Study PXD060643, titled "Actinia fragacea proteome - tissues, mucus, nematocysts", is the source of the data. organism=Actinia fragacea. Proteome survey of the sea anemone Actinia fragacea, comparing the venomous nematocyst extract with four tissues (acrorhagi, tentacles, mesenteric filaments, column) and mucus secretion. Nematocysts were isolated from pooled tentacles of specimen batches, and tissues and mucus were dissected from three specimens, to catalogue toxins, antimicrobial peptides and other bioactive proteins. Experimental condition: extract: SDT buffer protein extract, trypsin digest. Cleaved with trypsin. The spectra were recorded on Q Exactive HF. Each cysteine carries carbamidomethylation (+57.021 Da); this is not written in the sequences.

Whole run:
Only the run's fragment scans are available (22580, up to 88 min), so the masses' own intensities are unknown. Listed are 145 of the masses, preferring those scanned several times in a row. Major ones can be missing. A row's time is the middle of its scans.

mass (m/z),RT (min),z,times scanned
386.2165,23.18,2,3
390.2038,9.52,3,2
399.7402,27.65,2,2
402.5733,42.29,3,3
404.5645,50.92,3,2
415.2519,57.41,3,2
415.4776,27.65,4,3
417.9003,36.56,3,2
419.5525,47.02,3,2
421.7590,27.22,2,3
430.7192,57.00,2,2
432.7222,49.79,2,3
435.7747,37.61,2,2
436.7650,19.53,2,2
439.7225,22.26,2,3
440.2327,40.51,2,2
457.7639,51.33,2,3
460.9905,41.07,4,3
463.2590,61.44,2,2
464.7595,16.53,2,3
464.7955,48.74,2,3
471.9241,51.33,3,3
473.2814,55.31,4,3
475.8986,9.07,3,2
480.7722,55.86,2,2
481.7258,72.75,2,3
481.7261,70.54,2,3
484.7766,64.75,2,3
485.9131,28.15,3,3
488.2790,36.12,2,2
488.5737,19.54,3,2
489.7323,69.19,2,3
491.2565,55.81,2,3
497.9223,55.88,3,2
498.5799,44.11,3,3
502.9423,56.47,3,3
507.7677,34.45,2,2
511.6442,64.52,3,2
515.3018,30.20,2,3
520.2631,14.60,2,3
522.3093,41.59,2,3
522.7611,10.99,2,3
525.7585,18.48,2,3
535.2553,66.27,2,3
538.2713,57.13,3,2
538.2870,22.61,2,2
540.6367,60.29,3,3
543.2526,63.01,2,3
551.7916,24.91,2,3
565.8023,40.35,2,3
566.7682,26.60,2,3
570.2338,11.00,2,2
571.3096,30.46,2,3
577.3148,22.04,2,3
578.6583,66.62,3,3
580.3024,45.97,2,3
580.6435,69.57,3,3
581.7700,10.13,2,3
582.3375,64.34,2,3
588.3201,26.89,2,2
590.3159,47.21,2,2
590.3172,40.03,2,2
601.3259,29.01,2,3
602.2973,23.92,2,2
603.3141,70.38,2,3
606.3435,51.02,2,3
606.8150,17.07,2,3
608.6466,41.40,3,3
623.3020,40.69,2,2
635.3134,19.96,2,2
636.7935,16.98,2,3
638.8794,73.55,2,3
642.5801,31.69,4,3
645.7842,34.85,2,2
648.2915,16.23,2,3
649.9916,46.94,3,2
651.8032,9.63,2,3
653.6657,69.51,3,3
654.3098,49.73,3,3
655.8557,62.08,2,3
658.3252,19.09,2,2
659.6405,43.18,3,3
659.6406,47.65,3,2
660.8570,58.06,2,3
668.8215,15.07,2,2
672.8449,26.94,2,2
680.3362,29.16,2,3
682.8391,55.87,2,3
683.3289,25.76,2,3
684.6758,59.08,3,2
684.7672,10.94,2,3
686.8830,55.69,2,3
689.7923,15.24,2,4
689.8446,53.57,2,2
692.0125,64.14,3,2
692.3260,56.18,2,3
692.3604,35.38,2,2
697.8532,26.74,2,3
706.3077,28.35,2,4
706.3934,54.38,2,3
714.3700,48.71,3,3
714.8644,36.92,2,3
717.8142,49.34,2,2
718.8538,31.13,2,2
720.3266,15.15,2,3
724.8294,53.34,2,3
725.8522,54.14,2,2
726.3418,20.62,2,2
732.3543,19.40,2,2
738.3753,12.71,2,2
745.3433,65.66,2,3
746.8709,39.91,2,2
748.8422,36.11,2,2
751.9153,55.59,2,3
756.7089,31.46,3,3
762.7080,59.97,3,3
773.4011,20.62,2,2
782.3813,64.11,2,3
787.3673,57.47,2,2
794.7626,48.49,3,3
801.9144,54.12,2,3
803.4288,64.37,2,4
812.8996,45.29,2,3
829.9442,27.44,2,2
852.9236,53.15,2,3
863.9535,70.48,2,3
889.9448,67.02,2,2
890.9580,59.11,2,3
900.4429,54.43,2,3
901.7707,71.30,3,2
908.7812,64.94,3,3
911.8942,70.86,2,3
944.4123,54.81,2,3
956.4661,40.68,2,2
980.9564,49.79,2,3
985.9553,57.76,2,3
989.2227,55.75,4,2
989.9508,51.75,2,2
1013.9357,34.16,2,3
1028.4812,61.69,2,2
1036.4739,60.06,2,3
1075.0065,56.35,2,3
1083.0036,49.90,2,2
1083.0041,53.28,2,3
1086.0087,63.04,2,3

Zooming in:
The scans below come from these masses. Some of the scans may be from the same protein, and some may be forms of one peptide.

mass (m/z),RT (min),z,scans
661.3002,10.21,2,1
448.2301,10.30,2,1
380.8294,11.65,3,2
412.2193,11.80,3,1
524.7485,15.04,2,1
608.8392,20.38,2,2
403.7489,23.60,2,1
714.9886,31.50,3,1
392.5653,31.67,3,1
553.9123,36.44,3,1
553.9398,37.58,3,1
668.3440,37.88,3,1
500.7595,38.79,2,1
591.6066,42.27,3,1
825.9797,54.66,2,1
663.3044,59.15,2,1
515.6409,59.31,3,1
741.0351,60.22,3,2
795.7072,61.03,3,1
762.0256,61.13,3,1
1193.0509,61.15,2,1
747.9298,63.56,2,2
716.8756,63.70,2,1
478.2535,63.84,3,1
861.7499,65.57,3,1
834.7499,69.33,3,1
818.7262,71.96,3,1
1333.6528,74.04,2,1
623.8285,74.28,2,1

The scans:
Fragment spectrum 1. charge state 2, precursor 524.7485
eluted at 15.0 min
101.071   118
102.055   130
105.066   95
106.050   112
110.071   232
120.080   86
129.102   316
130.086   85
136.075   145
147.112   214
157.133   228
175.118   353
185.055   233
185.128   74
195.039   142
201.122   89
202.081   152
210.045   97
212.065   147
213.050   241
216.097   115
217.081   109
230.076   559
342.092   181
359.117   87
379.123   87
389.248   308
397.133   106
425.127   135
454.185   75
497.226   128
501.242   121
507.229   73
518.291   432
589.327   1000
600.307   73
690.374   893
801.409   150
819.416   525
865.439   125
Interpretation: DNETAETIR
Reliability: 0.99
Source protein: Stress-70 protein, mitochondrial-like (LOC116296580, A0A6P8HYV7, Actinia tenebrosa)
Identified fragments:
102.055 E immonium
175.118 y1
202.081 a2
212.065 b2-H2O
213.050 b2-NH3
230.076 b2
342.092 b3-NH3
359.117 b3
389.248 y3
518.291 y4
589.327 y5
690.374 y6
801.409 y7-H2O
819.416 y7

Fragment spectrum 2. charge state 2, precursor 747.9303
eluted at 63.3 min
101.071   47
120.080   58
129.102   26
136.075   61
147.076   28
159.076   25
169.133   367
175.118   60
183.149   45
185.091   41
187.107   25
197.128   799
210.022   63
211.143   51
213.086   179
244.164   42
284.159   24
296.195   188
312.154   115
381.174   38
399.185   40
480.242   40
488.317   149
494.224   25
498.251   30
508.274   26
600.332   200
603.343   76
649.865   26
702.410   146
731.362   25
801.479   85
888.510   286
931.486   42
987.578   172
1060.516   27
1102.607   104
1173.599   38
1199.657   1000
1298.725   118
Interpretation: VPVPDVSVVDLTVR
Reliability: 0.99
Source protein: Glyceraldehyde-3-phosphate dehydrogenase (LOC116300146, A0A6P8I9T7, Actinia tenebrosa)
Identified fragments:
169.133 a2
175.118 y1
185.091 internal PD-CO
187.107 internal VS
197.128 b2
213.086 internal PD
296.195 b3
312.154 internal VPD
399.185 internal PDVS
488.317 y4
498.251 internal PDVSV
508.274 b5
600.332 y11 2+
603.343 y5
649.865 y12 2+
702.410 y6
801.479 y7
888.510 y8
987.578 y9
1102.607 y10
1199.657 y11
1298.725 y12

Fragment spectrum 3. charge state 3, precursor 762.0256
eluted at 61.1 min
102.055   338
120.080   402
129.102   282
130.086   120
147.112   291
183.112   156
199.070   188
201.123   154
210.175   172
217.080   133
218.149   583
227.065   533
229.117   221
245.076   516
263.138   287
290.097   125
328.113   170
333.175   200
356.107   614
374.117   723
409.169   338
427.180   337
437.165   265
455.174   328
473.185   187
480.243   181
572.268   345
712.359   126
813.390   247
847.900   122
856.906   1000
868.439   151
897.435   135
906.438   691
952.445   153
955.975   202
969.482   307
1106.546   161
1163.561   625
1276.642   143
Interpretation: EDEVVSSDFIGHTTSSIFDAK
Reliability: 0.99
Source protein: Glyceraldehyde-3-phosphate dehydrogenase (LOC116300146, A0A6P8I9T7, Actinia tenebrosa)
Identified fragments:
102.055 a1
120.080 F immonium
129.102 y1-H2O
130.086 y1-NH3
147.112 y1
201.123 y2-NH3
217.080 a2
218.149 y2
227.065 b2-H2O
229.117 internal EV
245.076 b2
290.097 internal SSD
333.175 y3
356.107 b3-H2O
374.117 b3
437.165 internal SSDF
455.174 b4-H2O
473.185 b4
480.243 y4
712.359 y13 2+
813.390 y15 2+
847.900 y16-H2O 2+
856.906 y16 2+
868.439 y8
897.435 y17-H2O 2+
906.438 y17 2+
955.975 y18 2+
969.482 y9
1106.546 y10
1163.561 y11
1276.642 y12

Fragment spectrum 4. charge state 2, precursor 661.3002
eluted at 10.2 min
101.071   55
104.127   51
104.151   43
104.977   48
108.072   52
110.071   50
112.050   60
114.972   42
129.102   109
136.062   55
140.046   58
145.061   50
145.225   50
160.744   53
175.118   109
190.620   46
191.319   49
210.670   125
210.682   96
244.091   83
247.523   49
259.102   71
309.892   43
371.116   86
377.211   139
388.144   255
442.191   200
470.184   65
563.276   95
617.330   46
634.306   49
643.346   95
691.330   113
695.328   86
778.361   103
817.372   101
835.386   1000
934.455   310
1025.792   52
Interpretation: SGNEVGSGAADTTR
Reliability: 0.99
Source protein: a variant or close relative of Uncharacterized protein LOC116306312 (LOC116306312, A0A6P8J3P4, Actinia tenebrosa)
Identified fragments:
145.061 b2
175.118 y1
244.091 internal NE
259.102 b3
371.116 b4-NH3
377.211 y3
388.144 b4
470.184 b5-NH3
563.276 y5
634.306 y6
691.330 y7
778.361 y8
817.372 y9-H2O
835.386 y9
934.455 y10

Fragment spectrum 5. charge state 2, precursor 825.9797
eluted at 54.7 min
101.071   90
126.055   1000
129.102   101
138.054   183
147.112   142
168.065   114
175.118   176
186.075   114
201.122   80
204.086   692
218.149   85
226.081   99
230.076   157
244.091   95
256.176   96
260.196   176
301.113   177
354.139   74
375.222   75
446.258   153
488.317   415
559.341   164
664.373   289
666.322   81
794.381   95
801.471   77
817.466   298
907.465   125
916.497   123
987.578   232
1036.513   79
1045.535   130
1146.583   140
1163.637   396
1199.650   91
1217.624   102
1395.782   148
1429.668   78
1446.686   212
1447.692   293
Relative to scan 2, this peptide measures about 156.10 Da heavier. Recurring here: that scan's y1, y4, y7, y9 and y11. Shifted by that mass: that scan's b5 to 664.373 (b6 here).
Interpretation: RVPVPDVSVVDLTVR
Reliability: 0.85
Competing matches: anything else, 0.15
Source protein: Glyceraldehyde-3-phosphate dehydrogenase (LOC116300146, A0A6P8I9T7, Actinia tenebrosa)
Identified fragments:
175.118 y1
256.176 b2
488.317 y4
664.373 b6
801.471 y7
817.466 prec-NH3 2+
987.578 y9
1163.637 b11
1199.650 y11
1395.782 y13

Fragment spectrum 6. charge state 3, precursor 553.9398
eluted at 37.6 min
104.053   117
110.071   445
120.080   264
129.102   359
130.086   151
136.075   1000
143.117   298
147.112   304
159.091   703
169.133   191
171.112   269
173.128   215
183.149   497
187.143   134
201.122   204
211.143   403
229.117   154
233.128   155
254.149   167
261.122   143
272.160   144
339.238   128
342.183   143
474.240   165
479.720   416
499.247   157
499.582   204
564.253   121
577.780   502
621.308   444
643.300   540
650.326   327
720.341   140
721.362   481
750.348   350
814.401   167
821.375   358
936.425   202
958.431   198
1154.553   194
Interpretation: YPIMPVHGEGSASWK as its M+1 isotope
Reliability: 0.90
Source protein: a variant or close relative of Uncharacterized protein LOC116306312 (LOC116306312, A0A6P8J3P4, Actinia tenebrosa)
Identified fragments:
104.053 M immonium
110.071 H immonium
129.102 y1-H2O
130.086 y1-NH3
136.075 Y immonium
147.112 y1
159.091 W immonium
183.149 internal PI-CO
211.143 internal PI
233.128 a2
261.122 b2
342.183 internal PIM
479.720 y9 2+
499.247 y14 3+
499.582 y14 3+ isotope
577.780 y11 2+
643.300 y12 2+
821.375 y8
958.431 y9
1154.553 y11

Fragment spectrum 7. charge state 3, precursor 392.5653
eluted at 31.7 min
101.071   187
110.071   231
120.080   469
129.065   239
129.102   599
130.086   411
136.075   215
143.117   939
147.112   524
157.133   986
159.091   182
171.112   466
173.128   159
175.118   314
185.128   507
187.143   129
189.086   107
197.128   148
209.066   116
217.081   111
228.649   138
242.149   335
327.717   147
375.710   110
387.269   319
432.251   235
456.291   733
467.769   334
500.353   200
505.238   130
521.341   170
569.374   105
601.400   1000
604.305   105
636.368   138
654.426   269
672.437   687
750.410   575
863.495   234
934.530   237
Interpretation: AGLALNDKFVK
Reliability: 0.99
Source protein: Glyceraldehyde-3-phosphate dehydrogenase (LOC116300146, A0A6P8I9T7, Actinia tenebrosa)
Identified fragments:
101.071 a2
120.080 F immonium
129.065 b2
129.102 y1-H2O
130.086 y1-NH3
147.112 y1
197.128 y3 2+
242.149 b3
375.710 y6 2+
432.251 y7 2+
467.769 y8 2+
505.238 internal NDKF
521.341 y4
636.368 y5
750.410 y6
863.495 y7
934.530 y8

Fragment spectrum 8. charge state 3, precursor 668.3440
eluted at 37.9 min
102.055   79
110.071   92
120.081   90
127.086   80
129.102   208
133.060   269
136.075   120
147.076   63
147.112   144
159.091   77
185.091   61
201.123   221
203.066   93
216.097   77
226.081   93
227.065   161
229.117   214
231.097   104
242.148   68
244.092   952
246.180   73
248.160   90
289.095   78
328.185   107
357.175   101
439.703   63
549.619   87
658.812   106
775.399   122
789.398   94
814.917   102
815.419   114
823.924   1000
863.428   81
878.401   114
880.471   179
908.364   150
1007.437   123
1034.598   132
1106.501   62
Interpretation: DQLPSEETDKLKEEITK
Reliability: 0.90
Source protein: Stress-70 protein, mitochondrial-like (LOC116296580, A0A6P8HYV7, Actinia tenebrosa)
Identified fragments:
102.055 E immonium
129.102 y1-H2O
147.112 y1
185.091 internal PS
216.097 a2
226.081 b2-H2O
227.065 b2-NH3
231.097 internal ET
242.148 internal QL
244.092 b2
248.160 y2
357.175 b3
549.619 y14 3+
775.399 y13 2+
814.917 y14-H2O 2+
815.419 y14-NH3 2+
823.924 y14 2+
880.471 y15 2+

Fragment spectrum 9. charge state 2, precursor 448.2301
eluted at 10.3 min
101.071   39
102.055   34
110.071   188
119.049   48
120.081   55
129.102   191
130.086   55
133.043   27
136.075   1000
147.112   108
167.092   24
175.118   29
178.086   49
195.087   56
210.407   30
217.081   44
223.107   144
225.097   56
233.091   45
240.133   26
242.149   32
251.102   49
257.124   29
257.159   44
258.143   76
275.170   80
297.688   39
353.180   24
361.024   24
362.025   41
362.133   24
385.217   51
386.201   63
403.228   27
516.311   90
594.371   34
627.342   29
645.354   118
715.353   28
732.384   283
Interpretation: YSELQQK
Reliability: 0.99
Source protein: Stress-70 protein, mitochondrial-like (LOC116296580, A0A6P8HYV7, Actinia tenebrosa)
Identified fragments:
101.071 Q immonium
102.055 E immonium
129.102 y1-H2O
130.086 y1-NH3
136.075 Y immonium
147.112 y1
217.081 internal SE
223.107 a2
233.091 b2-H2O
242.149 internal LQ
251.102 b2
257.124 internal QQ
257.159 y2-H2O
258.143 y2-NH3
275.170 y2
362.133 b3-H2O
385.217 y3-H2O
386.201 y3-NH3
403.228 y3
516.311 y4
627.342 y5-H2O
645.354 y5
715.353 y6-NH3
732.384 y6

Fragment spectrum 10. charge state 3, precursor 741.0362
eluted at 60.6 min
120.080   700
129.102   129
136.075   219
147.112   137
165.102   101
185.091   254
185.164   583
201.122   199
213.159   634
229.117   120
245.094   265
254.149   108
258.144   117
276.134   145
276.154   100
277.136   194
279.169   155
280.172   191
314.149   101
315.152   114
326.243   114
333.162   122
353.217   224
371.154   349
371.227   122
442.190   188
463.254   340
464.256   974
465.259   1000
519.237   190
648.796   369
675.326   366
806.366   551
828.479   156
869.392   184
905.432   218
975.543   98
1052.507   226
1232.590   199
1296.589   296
Interpretation: VIISAPSADAPM(ox)FVMGVNEEK
Reliability: 0.99
Source protein: Glyceraldehyde-3-phosphate dehydrogenase (LOC116300146, A0A6P8I9T7, Actinia tenebrosa)
Identified fragments:
120.080 F immonium
129.102 y1-H2O
147.112 y1
185.091 internal PS
185.164 a2
201.122 internal IS
213.159 b2
245.094 internal PM(ox)
258.144 y2-H2O
276.154 y2
326.243 b3
371.154 internal PSAD
442.190 internal PSADA
519.237 y4
648.796 y11 2+
675.326 y6
806.366 y7
869.392 y16 2+
905.432 y8
1052.507 y9
1232.590 y11-CH4SO
1296.589 y11

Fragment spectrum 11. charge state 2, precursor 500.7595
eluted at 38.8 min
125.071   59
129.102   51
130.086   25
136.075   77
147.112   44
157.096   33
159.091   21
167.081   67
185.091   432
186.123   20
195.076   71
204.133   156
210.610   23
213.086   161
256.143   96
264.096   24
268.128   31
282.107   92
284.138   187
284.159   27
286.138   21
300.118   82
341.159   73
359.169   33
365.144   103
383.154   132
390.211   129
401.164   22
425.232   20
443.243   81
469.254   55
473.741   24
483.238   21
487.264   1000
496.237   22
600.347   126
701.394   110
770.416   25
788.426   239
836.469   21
Interpretation: DPSTIPWGK
Reliability: 0.99
Source protein: Glyceraldehyde-3-phosphate dehydrogenase (LOC116300146, A0A6P8I9T7, Actinia tenebrosa)
Identified fragments:
129.102 y1-H2O
130.086 y1-NH3
147.112 y1
159.091 W immonium
185.091 a2
186.123 y2-H2O
195.076 b2-H2O
204.133 y2
213.086 b2
256.143 internal PW-CO
268.128 internal PST-H2O
282.107 b3-H2O
284.138 internal PW
286.138 internal PST
300.118 b3
341.159 internal PWG
383.154 b4-H2O
390.211 y3
401.164 b4
443.243 y8 2+
469.254 y4-H2O
487.264 y4
496.237 b5-H2O
600.347 y5
701.394 y6
770.416 y7-H2O
788.426 y7

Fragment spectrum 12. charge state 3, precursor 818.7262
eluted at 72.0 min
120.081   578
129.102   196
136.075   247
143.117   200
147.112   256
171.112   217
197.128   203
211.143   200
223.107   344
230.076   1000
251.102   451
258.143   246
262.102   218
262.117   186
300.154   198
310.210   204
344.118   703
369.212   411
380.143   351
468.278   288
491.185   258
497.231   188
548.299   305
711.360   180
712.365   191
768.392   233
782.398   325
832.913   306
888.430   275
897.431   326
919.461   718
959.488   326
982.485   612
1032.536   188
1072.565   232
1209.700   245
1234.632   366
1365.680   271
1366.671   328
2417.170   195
Interpretation: NDNFGIEEGLMTTIHAYTATQK
Reliability: 0.99
Source protein: Glyceraldehyde-3-phosphate dehydrogenase (LOC116300146, A0A6P8I9T7, Actinia tenebrosa)
Identified fragments:
120.081 F immonium
129.102 y1-H2O
136.075 Y immonium
143.117 internal GI-CO
147.112 y1
171.112 internal GI
230.076 b2
258.143 y2-NH3
262.117 internal NF
300.154 internal GIE
344.118 b3
491.185 b4
548.299 y5
711.360 y6
768.392 y14 2+
782.398 y7
832.913 y15 2+
888.430 y16-H2O 2+
897.431 y16 2+
919.461 y8
982.485 y18 2+
1032.536 y9
1234.632 y11
1365.680 y12

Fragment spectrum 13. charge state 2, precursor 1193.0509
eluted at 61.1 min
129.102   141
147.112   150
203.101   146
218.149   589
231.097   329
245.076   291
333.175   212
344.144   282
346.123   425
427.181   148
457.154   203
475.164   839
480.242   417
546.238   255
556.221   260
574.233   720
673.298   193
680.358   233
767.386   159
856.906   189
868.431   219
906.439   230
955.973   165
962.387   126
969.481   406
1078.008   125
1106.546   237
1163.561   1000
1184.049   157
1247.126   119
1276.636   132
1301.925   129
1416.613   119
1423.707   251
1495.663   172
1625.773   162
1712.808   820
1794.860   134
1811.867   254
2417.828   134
Compared with scan 3, the neutral mass is about 101.03 Da heavier. The peaks in common include that scan's y8, y9, y10, y11, y12, y16 2+, y17 2+ and y18 2+.
Interpretation: TEDEVVSSDFIGHTTSSIFDAK
Reliability: 0.90
Source protein: Glyceraldehyde-3-phosphate dehydrogenase (LOC116300146, A0A6P8I9T7, Actinia tenebrosa)
Identified fragments:
129.102 y1-H2O
147.112 y1
203.101 a2
218.149 y2
231.097 b2
245.076 internal ED
333.175 y3
344.144 internal DEV
346.123 b3
457.154 b4-H2O
475.164 b4
480.242 y4
546.238 a5
556.221 b5-H2O
574.233 b5
673.298 b6
680.358 y6
767.386 y7
856.906 y16 2+
868.431 y8
906.439 y17 2+
955.973 y18 2+
962.387 b9
969.481 y9
1078.008 y20 2+
1106.546 y10
1163.561 y11
1184.049 prec-H2O 2+
1276.636 y12
1416.613 b13
1423.707 y13
1625.773 y15
1712.808 y16
1794.860 y17-NH3
1811.867 y17

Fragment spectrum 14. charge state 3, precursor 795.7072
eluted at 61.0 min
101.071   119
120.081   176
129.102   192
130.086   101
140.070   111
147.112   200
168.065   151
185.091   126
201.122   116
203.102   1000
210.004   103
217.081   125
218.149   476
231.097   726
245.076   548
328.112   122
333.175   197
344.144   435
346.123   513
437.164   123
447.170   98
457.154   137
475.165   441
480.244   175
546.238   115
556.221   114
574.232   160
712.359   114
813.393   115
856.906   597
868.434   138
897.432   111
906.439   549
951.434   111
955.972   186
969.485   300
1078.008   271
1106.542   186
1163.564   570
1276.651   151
Same neutral mass as scan 13, in a different charge state and at about the same time. Recurring here: that scan's y9, y10, y11, y12, y16 2+, y17 2+, y18 2+ and y20 2+.
Interpretation: TEDEVVSSDFIGHTTSSIFDAK
Reliability: 0.99
Source protein: Glyceraldehyde-3-phosphate dehydrogenase (LOC116300146, A0A6P8I9T7, Actinia tenebrosa)
Identified fragments:
120.081 F immonium
129.102 y1-H2O
130.086 y1-NH3
147.112 y1
201.122 y2-NH3
203.102 a2
217.081 internal ED-CO
218.149 y2
231.097 b2
245.076 internal ED
328.112 b3-H2O
333.175 y3
344.144 internal DEV
346.123 b3
437.164 internal SSDF
447.170 a4
457.154 b4-H2O
475.165 b4
480.244 y4
546.238 a5
556.221 b5-H2O
574.232 b5
712.359 y13 2+
813.393 y15 2+
856.906 y16 2+
868.434 y8
897.432 y17-H2O 2+
906.439 y17 2+
955.972 y18 2+
969.485 y9
1078.008 y20 2+
1106.542 y10
1163.564 y11
1276.651 y12

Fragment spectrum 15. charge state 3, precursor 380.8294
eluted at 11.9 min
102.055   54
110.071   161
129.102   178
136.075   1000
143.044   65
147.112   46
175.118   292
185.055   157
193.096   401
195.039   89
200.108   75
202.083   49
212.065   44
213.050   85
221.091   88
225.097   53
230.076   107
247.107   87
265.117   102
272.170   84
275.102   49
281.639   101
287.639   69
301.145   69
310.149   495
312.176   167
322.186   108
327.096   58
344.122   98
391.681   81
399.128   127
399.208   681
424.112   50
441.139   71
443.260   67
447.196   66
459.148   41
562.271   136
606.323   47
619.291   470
Interpretation: DNEYGYSHR
Reliability: 0.99
Source protein: Glyceraldehyde-3-phosphate dehydrogenase (LOC116300146, A0A6P8I9T7, Actinia tenebrosa)
Identified fragments:
102.055 E immonium
110.071 H immonium
136.075 Y immonium
175.118 y1
193.096 internal YG-CO
200.108 y3 2+
202.083 a2
212.065 b2-H2O
213.050 b2-NH3
221.091 internal YG
225.097 internal SH
230.076 b2
281.639 y4 2+
301.145 y5-H2O 2+
310.149 y5 2+
312.176 y2
391.681 y6 2+
399.208 y3
447.196 y7-H2O 2+
562.271 y4
619.291 y5

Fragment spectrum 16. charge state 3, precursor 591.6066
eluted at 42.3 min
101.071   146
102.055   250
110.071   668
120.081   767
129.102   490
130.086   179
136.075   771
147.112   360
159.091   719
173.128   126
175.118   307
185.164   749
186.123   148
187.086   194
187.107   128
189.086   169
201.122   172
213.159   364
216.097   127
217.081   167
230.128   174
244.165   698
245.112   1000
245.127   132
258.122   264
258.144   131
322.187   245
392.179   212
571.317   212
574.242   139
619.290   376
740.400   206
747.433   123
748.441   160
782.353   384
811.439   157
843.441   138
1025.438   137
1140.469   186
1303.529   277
Interpretation: LVAWYDNEYGYSHR
Reliability: 0.99
Source protein: Glyceraldehyde-3-phosphate dehydrogenase (LOC116300146, A0A6P8I9T7, Actinia tenebrosa)
Identified fragments:
102.055 E immonium
110.071 H immonium
136.075 Y immonium
159.091 W immonium
175.118 y1
185.164 a2
213.159 b2
619.290 y5
782.353 y6
1025.438 y8
1140.469 y9
1303.529 y10

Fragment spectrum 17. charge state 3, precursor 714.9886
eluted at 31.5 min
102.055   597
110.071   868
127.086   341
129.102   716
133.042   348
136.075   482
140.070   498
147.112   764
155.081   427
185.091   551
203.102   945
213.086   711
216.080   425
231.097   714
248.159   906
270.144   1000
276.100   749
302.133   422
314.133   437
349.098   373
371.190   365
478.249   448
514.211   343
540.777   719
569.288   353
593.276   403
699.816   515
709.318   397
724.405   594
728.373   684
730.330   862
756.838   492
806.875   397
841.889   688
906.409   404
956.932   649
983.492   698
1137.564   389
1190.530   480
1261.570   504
Interpretation: ETTEAVNHAESMIHDTETK
Reliability: 0.99
Source protein: Stress-70 protein, mitochondrial-like (LOC116296580, A0A6P8HYV7, Actinia tenebrosa)
Identified fragments:
102.055 a1
110.071 H immonium
129.102 y1-H2O
147.112 y1
203.102 a2
213.086 b2-H2O
231.097 b2
248.159 y2
302.133 internal TEA
314.133 b3-H2O
478.249 y4
514.211 b5-H2O
593.276 y5
699.816 y12 2+
709.318 prec-NH3 3+
730.330 y6
756.838 y13 2+
841.889 y15 2+
906.409 y16 2+
956.932 y17 2+
1190.530 y10
1261.570 y11

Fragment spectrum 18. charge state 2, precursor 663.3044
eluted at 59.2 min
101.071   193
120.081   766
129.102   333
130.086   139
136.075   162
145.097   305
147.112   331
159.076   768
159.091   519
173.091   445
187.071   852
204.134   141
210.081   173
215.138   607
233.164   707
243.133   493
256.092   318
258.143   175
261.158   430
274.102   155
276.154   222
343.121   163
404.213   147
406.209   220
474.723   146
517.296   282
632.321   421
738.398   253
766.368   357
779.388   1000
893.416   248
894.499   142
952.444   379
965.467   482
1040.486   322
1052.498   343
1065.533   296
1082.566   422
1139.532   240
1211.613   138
Interpretation: DASSWFDLQEK
Reliability: 0.99
Source protein: Uncharacterized protein LOC116306312 (LOC116306312, A0A6P8J3P4, Actinia tenebrosa)
Identified fragments:
101.071 Q immonium
120.081 F immonium
129.102 y1-H2O
130.086 y1-NH3
147.112 y1
159.076 a2
159.091 W immonium
187.071 b2
256.092 b3-H2O
258.143 y2-H2O
274.102 b3
276.154 y2
343.121 b4-H2O
404.213 y3
474.723 y7-NH3 2+
517.296 y4
632.321 y5
779.388 y6
965.467 y7
1052.498 y8
1139.532 y9

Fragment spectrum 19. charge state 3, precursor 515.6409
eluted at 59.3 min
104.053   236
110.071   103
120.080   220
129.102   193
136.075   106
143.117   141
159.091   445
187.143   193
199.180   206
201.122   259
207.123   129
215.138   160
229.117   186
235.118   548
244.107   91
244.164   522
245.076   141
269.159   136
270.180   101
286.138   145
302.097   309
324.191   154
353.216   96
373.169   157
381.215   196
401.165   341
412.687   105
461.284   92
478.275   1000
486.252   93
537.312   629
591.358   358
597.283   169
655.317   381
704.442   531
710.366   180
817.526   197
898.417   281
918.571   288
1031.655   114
Interpretation: IDEGVITIIIPHPK
Reliability: 0.99
Source protein: Uncharacterized protein LOC116300680 isoform X1 (LOC116300680, A0A6P8IFD1, Actinia tenebrosa)
Identified fragments:
110.071 H immonium
129.102 y1-H2O
201.122 a2
229.117 b2
244.164 y2
270.180 internal GVI
286.138 internal EGV
302.097 internal DEG
401.165 internal DEGV
461.284 internal IIPH
478.275 y4
591.358 y5
704.442 y6
710.366 b7-H2O
817.526 y7
918.571 y8
1031.655 y9

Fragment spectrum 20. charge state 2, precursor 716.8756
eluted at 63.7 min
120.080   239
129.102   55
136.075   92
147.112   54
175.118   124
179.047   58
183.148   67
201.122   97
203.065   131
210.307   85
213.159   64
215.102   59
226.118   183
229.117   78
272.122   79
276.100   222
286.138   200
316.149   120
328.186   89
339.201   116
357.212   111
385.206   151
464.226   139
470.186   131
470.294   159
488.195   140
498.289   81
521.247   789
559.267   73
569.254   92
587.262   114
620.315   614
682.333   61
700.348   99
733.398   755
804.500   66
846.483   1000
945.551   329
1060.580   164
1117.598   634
Interpretation: SDIGDVLLVGGMTR
Reliability: 0.99
Source protein: Stress-70 protein, mitochondrial-like (LOC116296580, A0A6P8HYV7, Actinia tenebrosa)
Identified fragments:
175.118 y1
201.122 internal DI-CO
203.065 b2
213.159 internal VL
215.102 internal DV
229.117 internal DI
272.122 internal GDV
286.138 internal DIG
316.149 b3
328.186 internal DVL
385.206 internal IGDV
464.226 y4
470.186 b5-H2O
488.195 b5
521.247 y5
559.267 a6
569.254 b6-H2O
587.262 b6
620.315 y6
682.333 b7-H2O
700.348 b7
733.398 y7
846.483 y8
945.551 y9
1060.580 y10
1117.598 y11

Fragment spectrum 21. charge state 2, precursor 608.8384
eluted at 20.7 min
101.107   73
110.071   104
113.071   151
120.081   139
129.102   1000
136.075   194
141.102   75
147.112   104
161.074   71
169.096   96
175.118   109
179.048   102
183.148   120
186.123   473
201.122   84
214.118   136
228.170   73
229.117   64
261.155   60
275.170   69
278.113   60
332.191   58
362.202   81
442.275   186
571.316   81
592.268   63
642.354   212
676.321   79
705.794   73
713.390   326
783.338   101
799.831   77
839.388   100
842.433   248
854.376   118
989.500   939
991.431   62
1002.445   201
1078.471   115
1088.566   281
Interpretation: KVFEAAEAPVR
Reliability: 0.99
Source protein: Isocitrate dehydrogenase [NAD] subunit, mitochondrial (LOC116307492, A0A6P8J9X2, Actinia tenebrosa)
Identified fragments:
101.107 a1
120.081 F immonium
175.118 y1
228.170 b2
442.275 y4
571.316 y5
642.354 y6
713.390 y7
842.433 y8
989.500 y9
1088.566 y10

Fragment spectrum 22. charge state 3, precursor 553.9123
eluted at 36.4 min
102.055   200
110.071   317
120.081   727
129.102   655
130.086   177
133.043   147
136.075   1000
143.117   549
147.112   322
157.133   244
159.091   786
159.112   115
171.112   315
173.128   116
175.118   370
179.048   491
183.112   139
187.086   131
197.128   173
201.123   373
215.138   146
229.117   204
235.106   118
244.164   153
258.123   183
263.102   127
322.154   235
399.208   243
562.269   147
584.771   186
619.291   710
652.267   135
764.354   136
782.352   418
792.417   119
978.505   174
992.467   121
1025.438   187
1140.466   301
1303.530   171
Compared with scan 16, the neutral mass is about 113.08 Da lighter. The peaks in common include that scan's y1, y5, y6, y8, y9 and y10.
Interpretation: VAWYDNEYGYSHR
Reliability: 0.99
Source protein: Glyceraldehyde-3-phosphate dehydrogenase (LOC116300146, A0A6P8I9T7, Actinia tenebrosa)
Identified fragments:
102.055 E immonium
110.071 H immonium
136.075 Y immonium
143.117 a2
159.091 W immonium
171.112 b2
175.118 y1
258.123 internal AW
399.208 y3
562.269 y4
619.291 y5
652.267 y10 2+
782.352 y6
1025.438 y8
1140.466 y9
1303.530 y10

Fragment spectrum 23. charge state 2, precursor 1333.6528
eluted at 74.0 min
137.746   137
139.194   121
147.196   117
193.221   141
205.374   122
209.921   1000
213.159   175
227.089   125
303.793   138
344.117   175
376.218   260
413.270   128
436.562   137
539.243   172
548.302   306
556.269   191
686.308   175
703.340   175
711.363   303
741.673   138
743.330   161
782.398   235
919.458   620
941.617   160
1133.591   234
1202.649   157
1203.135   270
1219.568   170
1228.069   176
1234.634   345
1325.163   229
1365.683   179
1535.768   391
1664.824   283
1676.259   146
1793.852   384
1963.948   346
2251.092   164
Relative to scan 12, this peptide measures about 212.13 Da heavier. Recurring here: that scan's y5, y6, y7, y8, y11 and y12.
Interpretation: VINDNFGIEEGLMTTIHAYTATQK
Reliability: 0.90
Source protein: Glyceraldehyde-3-phosphate dehydrogenase (LOC116300146, A0A6P8I9T7, Actinia tenebrosa)
Identified fragments:
213.159 b2
344.117 internal NDN
376.218 y3
539.243 b5-NH3
548.302 y5
556.269 b5
686.308 b6-NH3
703.340 b6
711.363 y6
743.330 b7-NH3
782.398 y7
919.458 y8
1133.591 y10
1234.634 y11
1365.683 y12
1535.768 y14
1664.824 y15
1793.852 y16
1963.948 y18

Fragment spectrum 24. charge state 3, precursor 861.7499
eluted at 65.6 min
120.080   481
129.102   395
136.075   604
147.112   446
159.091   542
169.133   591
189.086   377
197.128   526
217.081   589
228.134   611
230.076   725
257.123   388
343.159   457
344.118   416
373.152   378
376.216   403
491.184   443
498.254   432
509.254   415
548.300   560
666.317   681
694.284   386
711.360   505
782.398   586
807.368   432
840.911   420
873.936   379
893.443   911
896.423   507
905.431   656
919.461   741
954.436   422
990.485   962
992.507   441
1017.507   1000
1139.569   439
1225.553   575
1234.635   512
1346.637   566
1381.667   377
Relative to scan 23, this peptide measures about 83.06 Da lighter. The peaks in common include scan 23's y3, y5, y6, y7, y8 and y11.
Interpretation: INDNFGIEEGLM(ox)TTIHAYTATQK
Reliability: 0.99
Source protein: Glyceraldehyde-3-phosphate dehydrogenase (LOC116300146, A0A6P8I9T7, Actinia tenebrosa)
Identified fragments:
120.080 F immonium
129.102 y1-H2O
136.075 Y immonium
147.112 y1
228.134 b2
230.076 internal ND
343.159 b3
344.118 internal NDN
376.216 y3
491.184 internal NDNF
548.300 y5
711.360 y6
782.398 y7
840.911 y15 2+
896.423 y16-H2O 2+
905.431 y16 2+
919.461 y8
990.485 y18 2+
1234.635 y11
1381.667 y12

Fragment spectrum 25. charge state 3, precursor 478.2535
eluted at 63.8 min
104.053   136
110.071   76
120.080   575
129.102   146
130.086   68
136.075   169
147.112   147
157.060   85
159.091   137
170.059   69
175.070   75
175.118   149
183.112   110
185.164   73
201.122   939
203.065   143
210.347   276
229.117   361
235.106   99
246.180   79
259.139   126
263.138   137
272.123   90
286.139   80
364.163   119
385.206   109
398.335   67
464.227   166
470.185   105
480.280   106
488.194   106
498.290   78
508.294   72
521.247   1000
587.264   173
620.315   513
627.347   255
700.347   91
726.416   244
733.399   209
The same neutral mass as scan 20, in a different charge state and at about the same time. Shared peaks include that scan's b5, b6, b7, y1, y4, y5, y6 and y7.
Interpretation: SDIGDVLLVGGMTR
Reliability: 0.99
Source protein: Stress-70 protein, mitochondrial-like (LOC116296580, A0A6P8HYV7, Actinia tenebrosa)
Identified fragments:
104.053 M immonium
175.070 a2
175.118 y1
203.065 b2
259.139 y2-NH3
272.123 internal GDV
286.139 internal DIG
385.206 internal IGDV
464.227 y4
470.185 b5-H2O
488.194 b5
521.247 y5
587.264 b6
620.315 y6
700.347 b7
733.399 y7

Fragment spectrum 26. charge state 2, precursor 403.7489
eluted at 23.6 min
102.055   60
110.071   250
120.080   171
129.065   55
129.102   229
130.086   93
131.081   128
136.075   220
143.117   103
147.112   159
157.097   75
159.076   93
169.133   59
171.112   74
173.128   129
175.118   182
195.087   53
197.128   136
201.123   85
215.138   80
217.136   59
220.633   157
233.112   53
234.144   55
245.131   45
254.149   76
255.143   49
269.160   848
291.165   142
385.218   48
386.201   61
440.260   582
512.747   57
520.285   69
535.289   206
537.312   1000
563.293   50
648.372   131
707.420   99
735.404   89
Interpretation: VGIPPAPR
Reliability: 0.99
Source protein: Stress-70 protein, mitochondrial-like (LOC116296580, A0A6P8HYV7, Actinia tenebrosa)
Identified fragments:
129.102 a2
143.117 internal GI-CO
157.097 b2
171.112 internal GI
175.118 y1
220.633 y4 2+
255.143 y2-NH3
269.160 y5 2+
440.260 y4
520.285 y5-NH3
537.312 y5
707.420 y7

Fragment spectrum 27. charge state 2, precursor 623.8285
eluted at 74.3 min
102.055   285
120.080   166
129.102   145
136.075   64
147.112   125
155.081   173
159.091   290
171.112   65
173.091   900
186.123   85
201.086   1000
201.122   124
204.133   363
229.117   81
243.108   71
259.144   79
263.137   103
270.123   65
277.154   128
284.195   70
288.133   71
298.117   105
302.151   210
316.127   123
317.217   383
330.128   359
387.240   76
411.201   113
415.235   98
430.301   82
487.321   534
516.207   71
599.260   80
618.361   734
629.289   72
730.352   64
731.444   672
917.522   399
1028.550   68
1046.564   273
Interpretation: AEEWLMGLLGK
Reliability: 0.99
Source protein: Uncharacterized protein LOC116300680 isoform X1 (LOC116300680, A0A6P8IFD1, Actinia tenebrosa)
Identified fragments:
102.055 E immonium
129.102 y1-H2O
147.112 y1
159.091 W immonium
171.112 internal GL
173.091 a2
186.123 y2-H2O
201.086 b2
204.133 y2
284.195 internal GLL
288.133 internal EW-CO
298.117 internal EW-H2O
302.151 internal LMG
316.127 internal EW
317.217 y3
330.128 b3
415.235 internal LMGL
430.301 y4
487.321 y5
516.207 b4
618.361 y6
629.289 b5
731.444 y7
917.522 y8
1028.550 y9-H2O
1046.564 y9

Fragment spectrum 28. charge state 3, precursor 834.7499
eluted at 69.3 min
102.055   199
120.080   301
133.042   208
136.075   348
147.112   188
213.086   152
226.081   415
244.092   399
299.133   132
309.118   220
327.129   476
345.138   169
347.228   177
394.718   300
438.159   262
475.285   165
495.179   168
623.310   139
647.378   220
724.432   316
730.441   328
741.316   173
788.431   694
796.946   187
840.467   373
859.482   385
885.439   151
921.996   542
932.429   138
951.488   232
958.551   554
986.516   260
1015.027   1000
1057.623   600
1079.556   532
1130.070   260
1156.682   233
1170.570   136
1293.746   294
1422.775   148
Interpretation: ENTEGEYSGIEHVVVEGVVQSIK
Reliability: 0.99
Source protein: Isocitrate dehydrogenase [NAD] subunit, mitochondrial (LOC116307492, A0A6P8J9X2, Actinia tenebrosa)
Identified fragments:
102.055 a1
136.075 Y immonium
147.112 y1
226.081 b2-H2O
244.092 b2
327.129 b3-H2O
345.138 b3
347.228 y3
475.285 y4
647.378 y12 2+
730.441 y7
788.431 y15-NH3 2+
796.946 y15 2+
840.467 y16 2+
859.482 y8
921.996 y17 2+
958.551 y9
986.516 y18 2+
1015.027 y19 2+
1057.623 y10
1079.556 y20 2+
1130.070 y21 2+
1156.682 y11
1293.746 y12
1422.775 y13

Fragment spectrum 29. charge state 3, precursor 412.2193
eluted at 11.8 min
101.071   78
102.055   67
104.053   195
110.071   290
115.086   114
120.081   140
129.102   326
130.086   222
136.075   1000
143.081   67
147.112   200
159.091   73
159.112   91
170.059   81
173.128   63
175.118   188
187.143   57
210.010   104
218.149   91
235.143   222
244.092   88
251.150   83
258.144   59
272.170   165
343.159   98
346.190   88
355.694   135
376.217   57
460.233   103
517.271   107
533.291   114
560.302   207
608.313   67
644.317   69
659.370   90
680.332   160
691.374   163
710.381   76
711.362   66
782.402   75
Compared with scan 12, this peptide measures about 1219.52 Da lighter. Shared peaks include that scan's y1, y6 and y7.
Interpretation: TTIHAYTATQK
Reliability: 0.99
Source protein: Glyceraldehyde-3-phosphate dehydrogenase (LOC116300146, A0A6P8I9T7, Actinia tenebrosa)
Identified fragments:
101.071 Q immonium
110.071 H immonium
129.102 y1-H2O
130.086 y1-NH3
136.075 Y immonium
147.112 y1
258.144 y2-NH3
376.217 y3
460.233 y8 2+
711.362 y6
782.402 y7

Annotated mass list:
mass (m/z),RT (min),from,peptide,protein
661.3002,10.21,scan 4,SGNEVGSGAADTTR,a variant or close relative of Uncharacterized protein LOC116306312 (A0A6P8J3P4)
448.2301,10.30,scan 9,YSELQQK,"Stress-70 protein, mitochondrial-like (A0A6P8HYV7)"
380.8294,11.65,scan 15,DNEYGYSHR,Glyceraldehyde-3-phosphate dehydrogenase (A0A6P8I9T7)
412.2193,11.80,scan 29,TTIHAYTATQK,Glyceraldehyde-3-phosphate dehydrogenase (A0A6P8I9T7)
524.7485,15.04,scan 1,DNETAETIR,"Stress-70 protein, mitochondrial-like (A0A6P8HYV7)"
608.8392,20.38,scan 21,KVFEAAEAPVR,"Isocitrate dehydrogenase [NAD] subunit, mitochondrial (A0A6P8J9X2)"
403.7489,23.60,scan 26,VGIPPAPR,"Stress-70 protein, mitochondrial-like (A0A6P8HYV7)"
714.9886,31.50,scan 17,ETTEAVNHAESMIHDTETK,"Stress-70 protein, mitochondrial-like (A0A6P8HYV7)"
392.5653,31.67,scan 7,AGLALNDKFVK,Glyceraldehyde-3-phosphate dehydrogenase (A0A6P8I9T7)
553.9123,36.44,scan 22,VAWYDNEYGYSHR,Glyceraldehyde-3-phosphate dehydrogenase (A0A6P8I9T7)
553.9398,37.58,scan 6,YPIMPVHGEGSASWK as its M+1 isotope,a variant or close relative of Uncharacterized protein LOC116306312 (A0A6P8J3P4)
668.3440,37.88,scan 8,DQLPSEETDKLKEEITK,"Stress-70 protein, mitochondrial-like (A0A6P8HYV7)"
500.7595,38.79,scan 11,DPSTIPWGK,Glyceraldehyde-3-phosphate dehydrogenase (A0A6P8I9T7)
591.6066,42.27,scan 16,LVAWYDNEYGYSHR,Glyceraldehyde-3-phosphate dehydrogenase (A0A6P8I9T7)
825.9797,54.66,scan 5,RVPVPDVSVVDLTVR,Glyceraldehyde-3-phosphate dehydrogenase (A0A6P8I9T7)
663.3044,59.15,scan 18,DASSWFDLQEK,Uncharacterized protein LOC116306312 (A0A6P8J3P4)
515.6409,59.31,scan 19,IDEGVITIIIPHPK,Uncharacterized protein LOC116300680 isoform X1 (A0A6P8IFD1)
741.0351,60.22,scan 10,VIISAPSADAPM(ox)FVMGVNEEK,Glyceraldehyde-3-phosphate dehydrogenase (A0A6P8I9T7)
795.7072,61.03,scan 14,TEDEVVSSDFIGHTTSSIFDAK,Glyceraldehyde-3-phosphate dehydrogenase (A0A6P8I9T7)
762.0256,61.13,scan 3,EDEVVSSDFIGHTTSSIFDAK,Glyceraldehyde-3-phosphate dehydrogenase (A0A6P8I9T7)
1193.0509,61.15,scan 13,TEDEVVSSDFIGHTTSSIFDAK,Glyceraldehyde-3-phosphate dehydrogenase (A0A6P8I9T7)
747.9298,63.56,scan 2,VPVPDVSVVDLTVR,Glyceraldehyde-3-phosphate dehydrogenase (A0A6P8I9T7)
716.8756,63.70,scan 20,SDIGDVLLVGGMTR,"Stress-70 protein, mitochondrial-like (A0A6P8HYV7)"
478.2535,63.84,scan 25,SDIGDVLLVGGMTR,"Stress-70 protein, mitochondrial-like (A0A6P8HYV7)"
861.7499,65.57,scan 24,INDNFGIEEGLM(ox)TTIHAYTATQK,Glyceraldehyde-3-phosphate dehydrogenase (A0A6P8I9T7)
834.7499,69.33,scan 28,ENTEGEYSGIEHVVVEGVVQSIK,"Isocitrate dehydrogenase [NAD] subunit, mitochondrial (A0A6P8J9X2)"
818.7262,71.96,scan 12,NDNFGIEEGLMTTIHAYTATQK,Glyceraldehyde-3-phosphate dehydrogenase (A0A6P8I9T7)
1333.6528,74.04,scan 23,VINDNFGIEEGLMTTIHAYTATQK,Glyceraldehyde-3-phosphate dehydrogenase (A0A6P8I9T7)
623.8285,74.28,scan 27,AEEWLMGLLGK,Uncharacterized protein LOC116300680 isoform X1 (A0A6P8IFD1)

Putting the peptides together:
- Scans 1, 8, 9, 17, 20, 25 and 26: 6 peptides of Stress-70 protein, mitochondrial-like (LOC116296580, A0A6P8HYV7, Actinia tenebrosa). These scans cover residues 318-331, 446-453, 517-535, 541-557, 566-574 and 577-583 of its 626 residues.
- Scans 2, 3, 5, 7, 10, 11, 12, 13, 14, 15, 16, 22, 23, 24 and 29: 14 peptides of Glyceraldehyde-3-phosphate dehydrogenase (LOC116300146, A0A6P8I9T7, Actinia tenebrosa). These scans cover residues 80-88, 118-138, 162-185, 233-247 and 277-323 of its 335 residues.
- Scans 4, 6 and 18: 3 peptides of Uncharacterized protein LOC116306312 (LOC116306312, A0A6P8J3P4, Actinia tenebrosa) or of its close relatives.
- Scans 19 and 27: 2 peptides of Uncharacterized protein LOC116300680 isoform X1 (LOC116300680, A0A6P8IFD1, Actinia tenebrosa). These scans cover residues 467-477 and 3897-3910 of its 4885 residues.
- Scans 21 and 28: 2 peptides of Isocitrate dehydrogenase [NAD] subunit, mitochondrial (LOC116307492, A0A6P8J9X2, Actinia tenebrosa). These scans cover residues 69-79 and 164-186 of its 380 residues.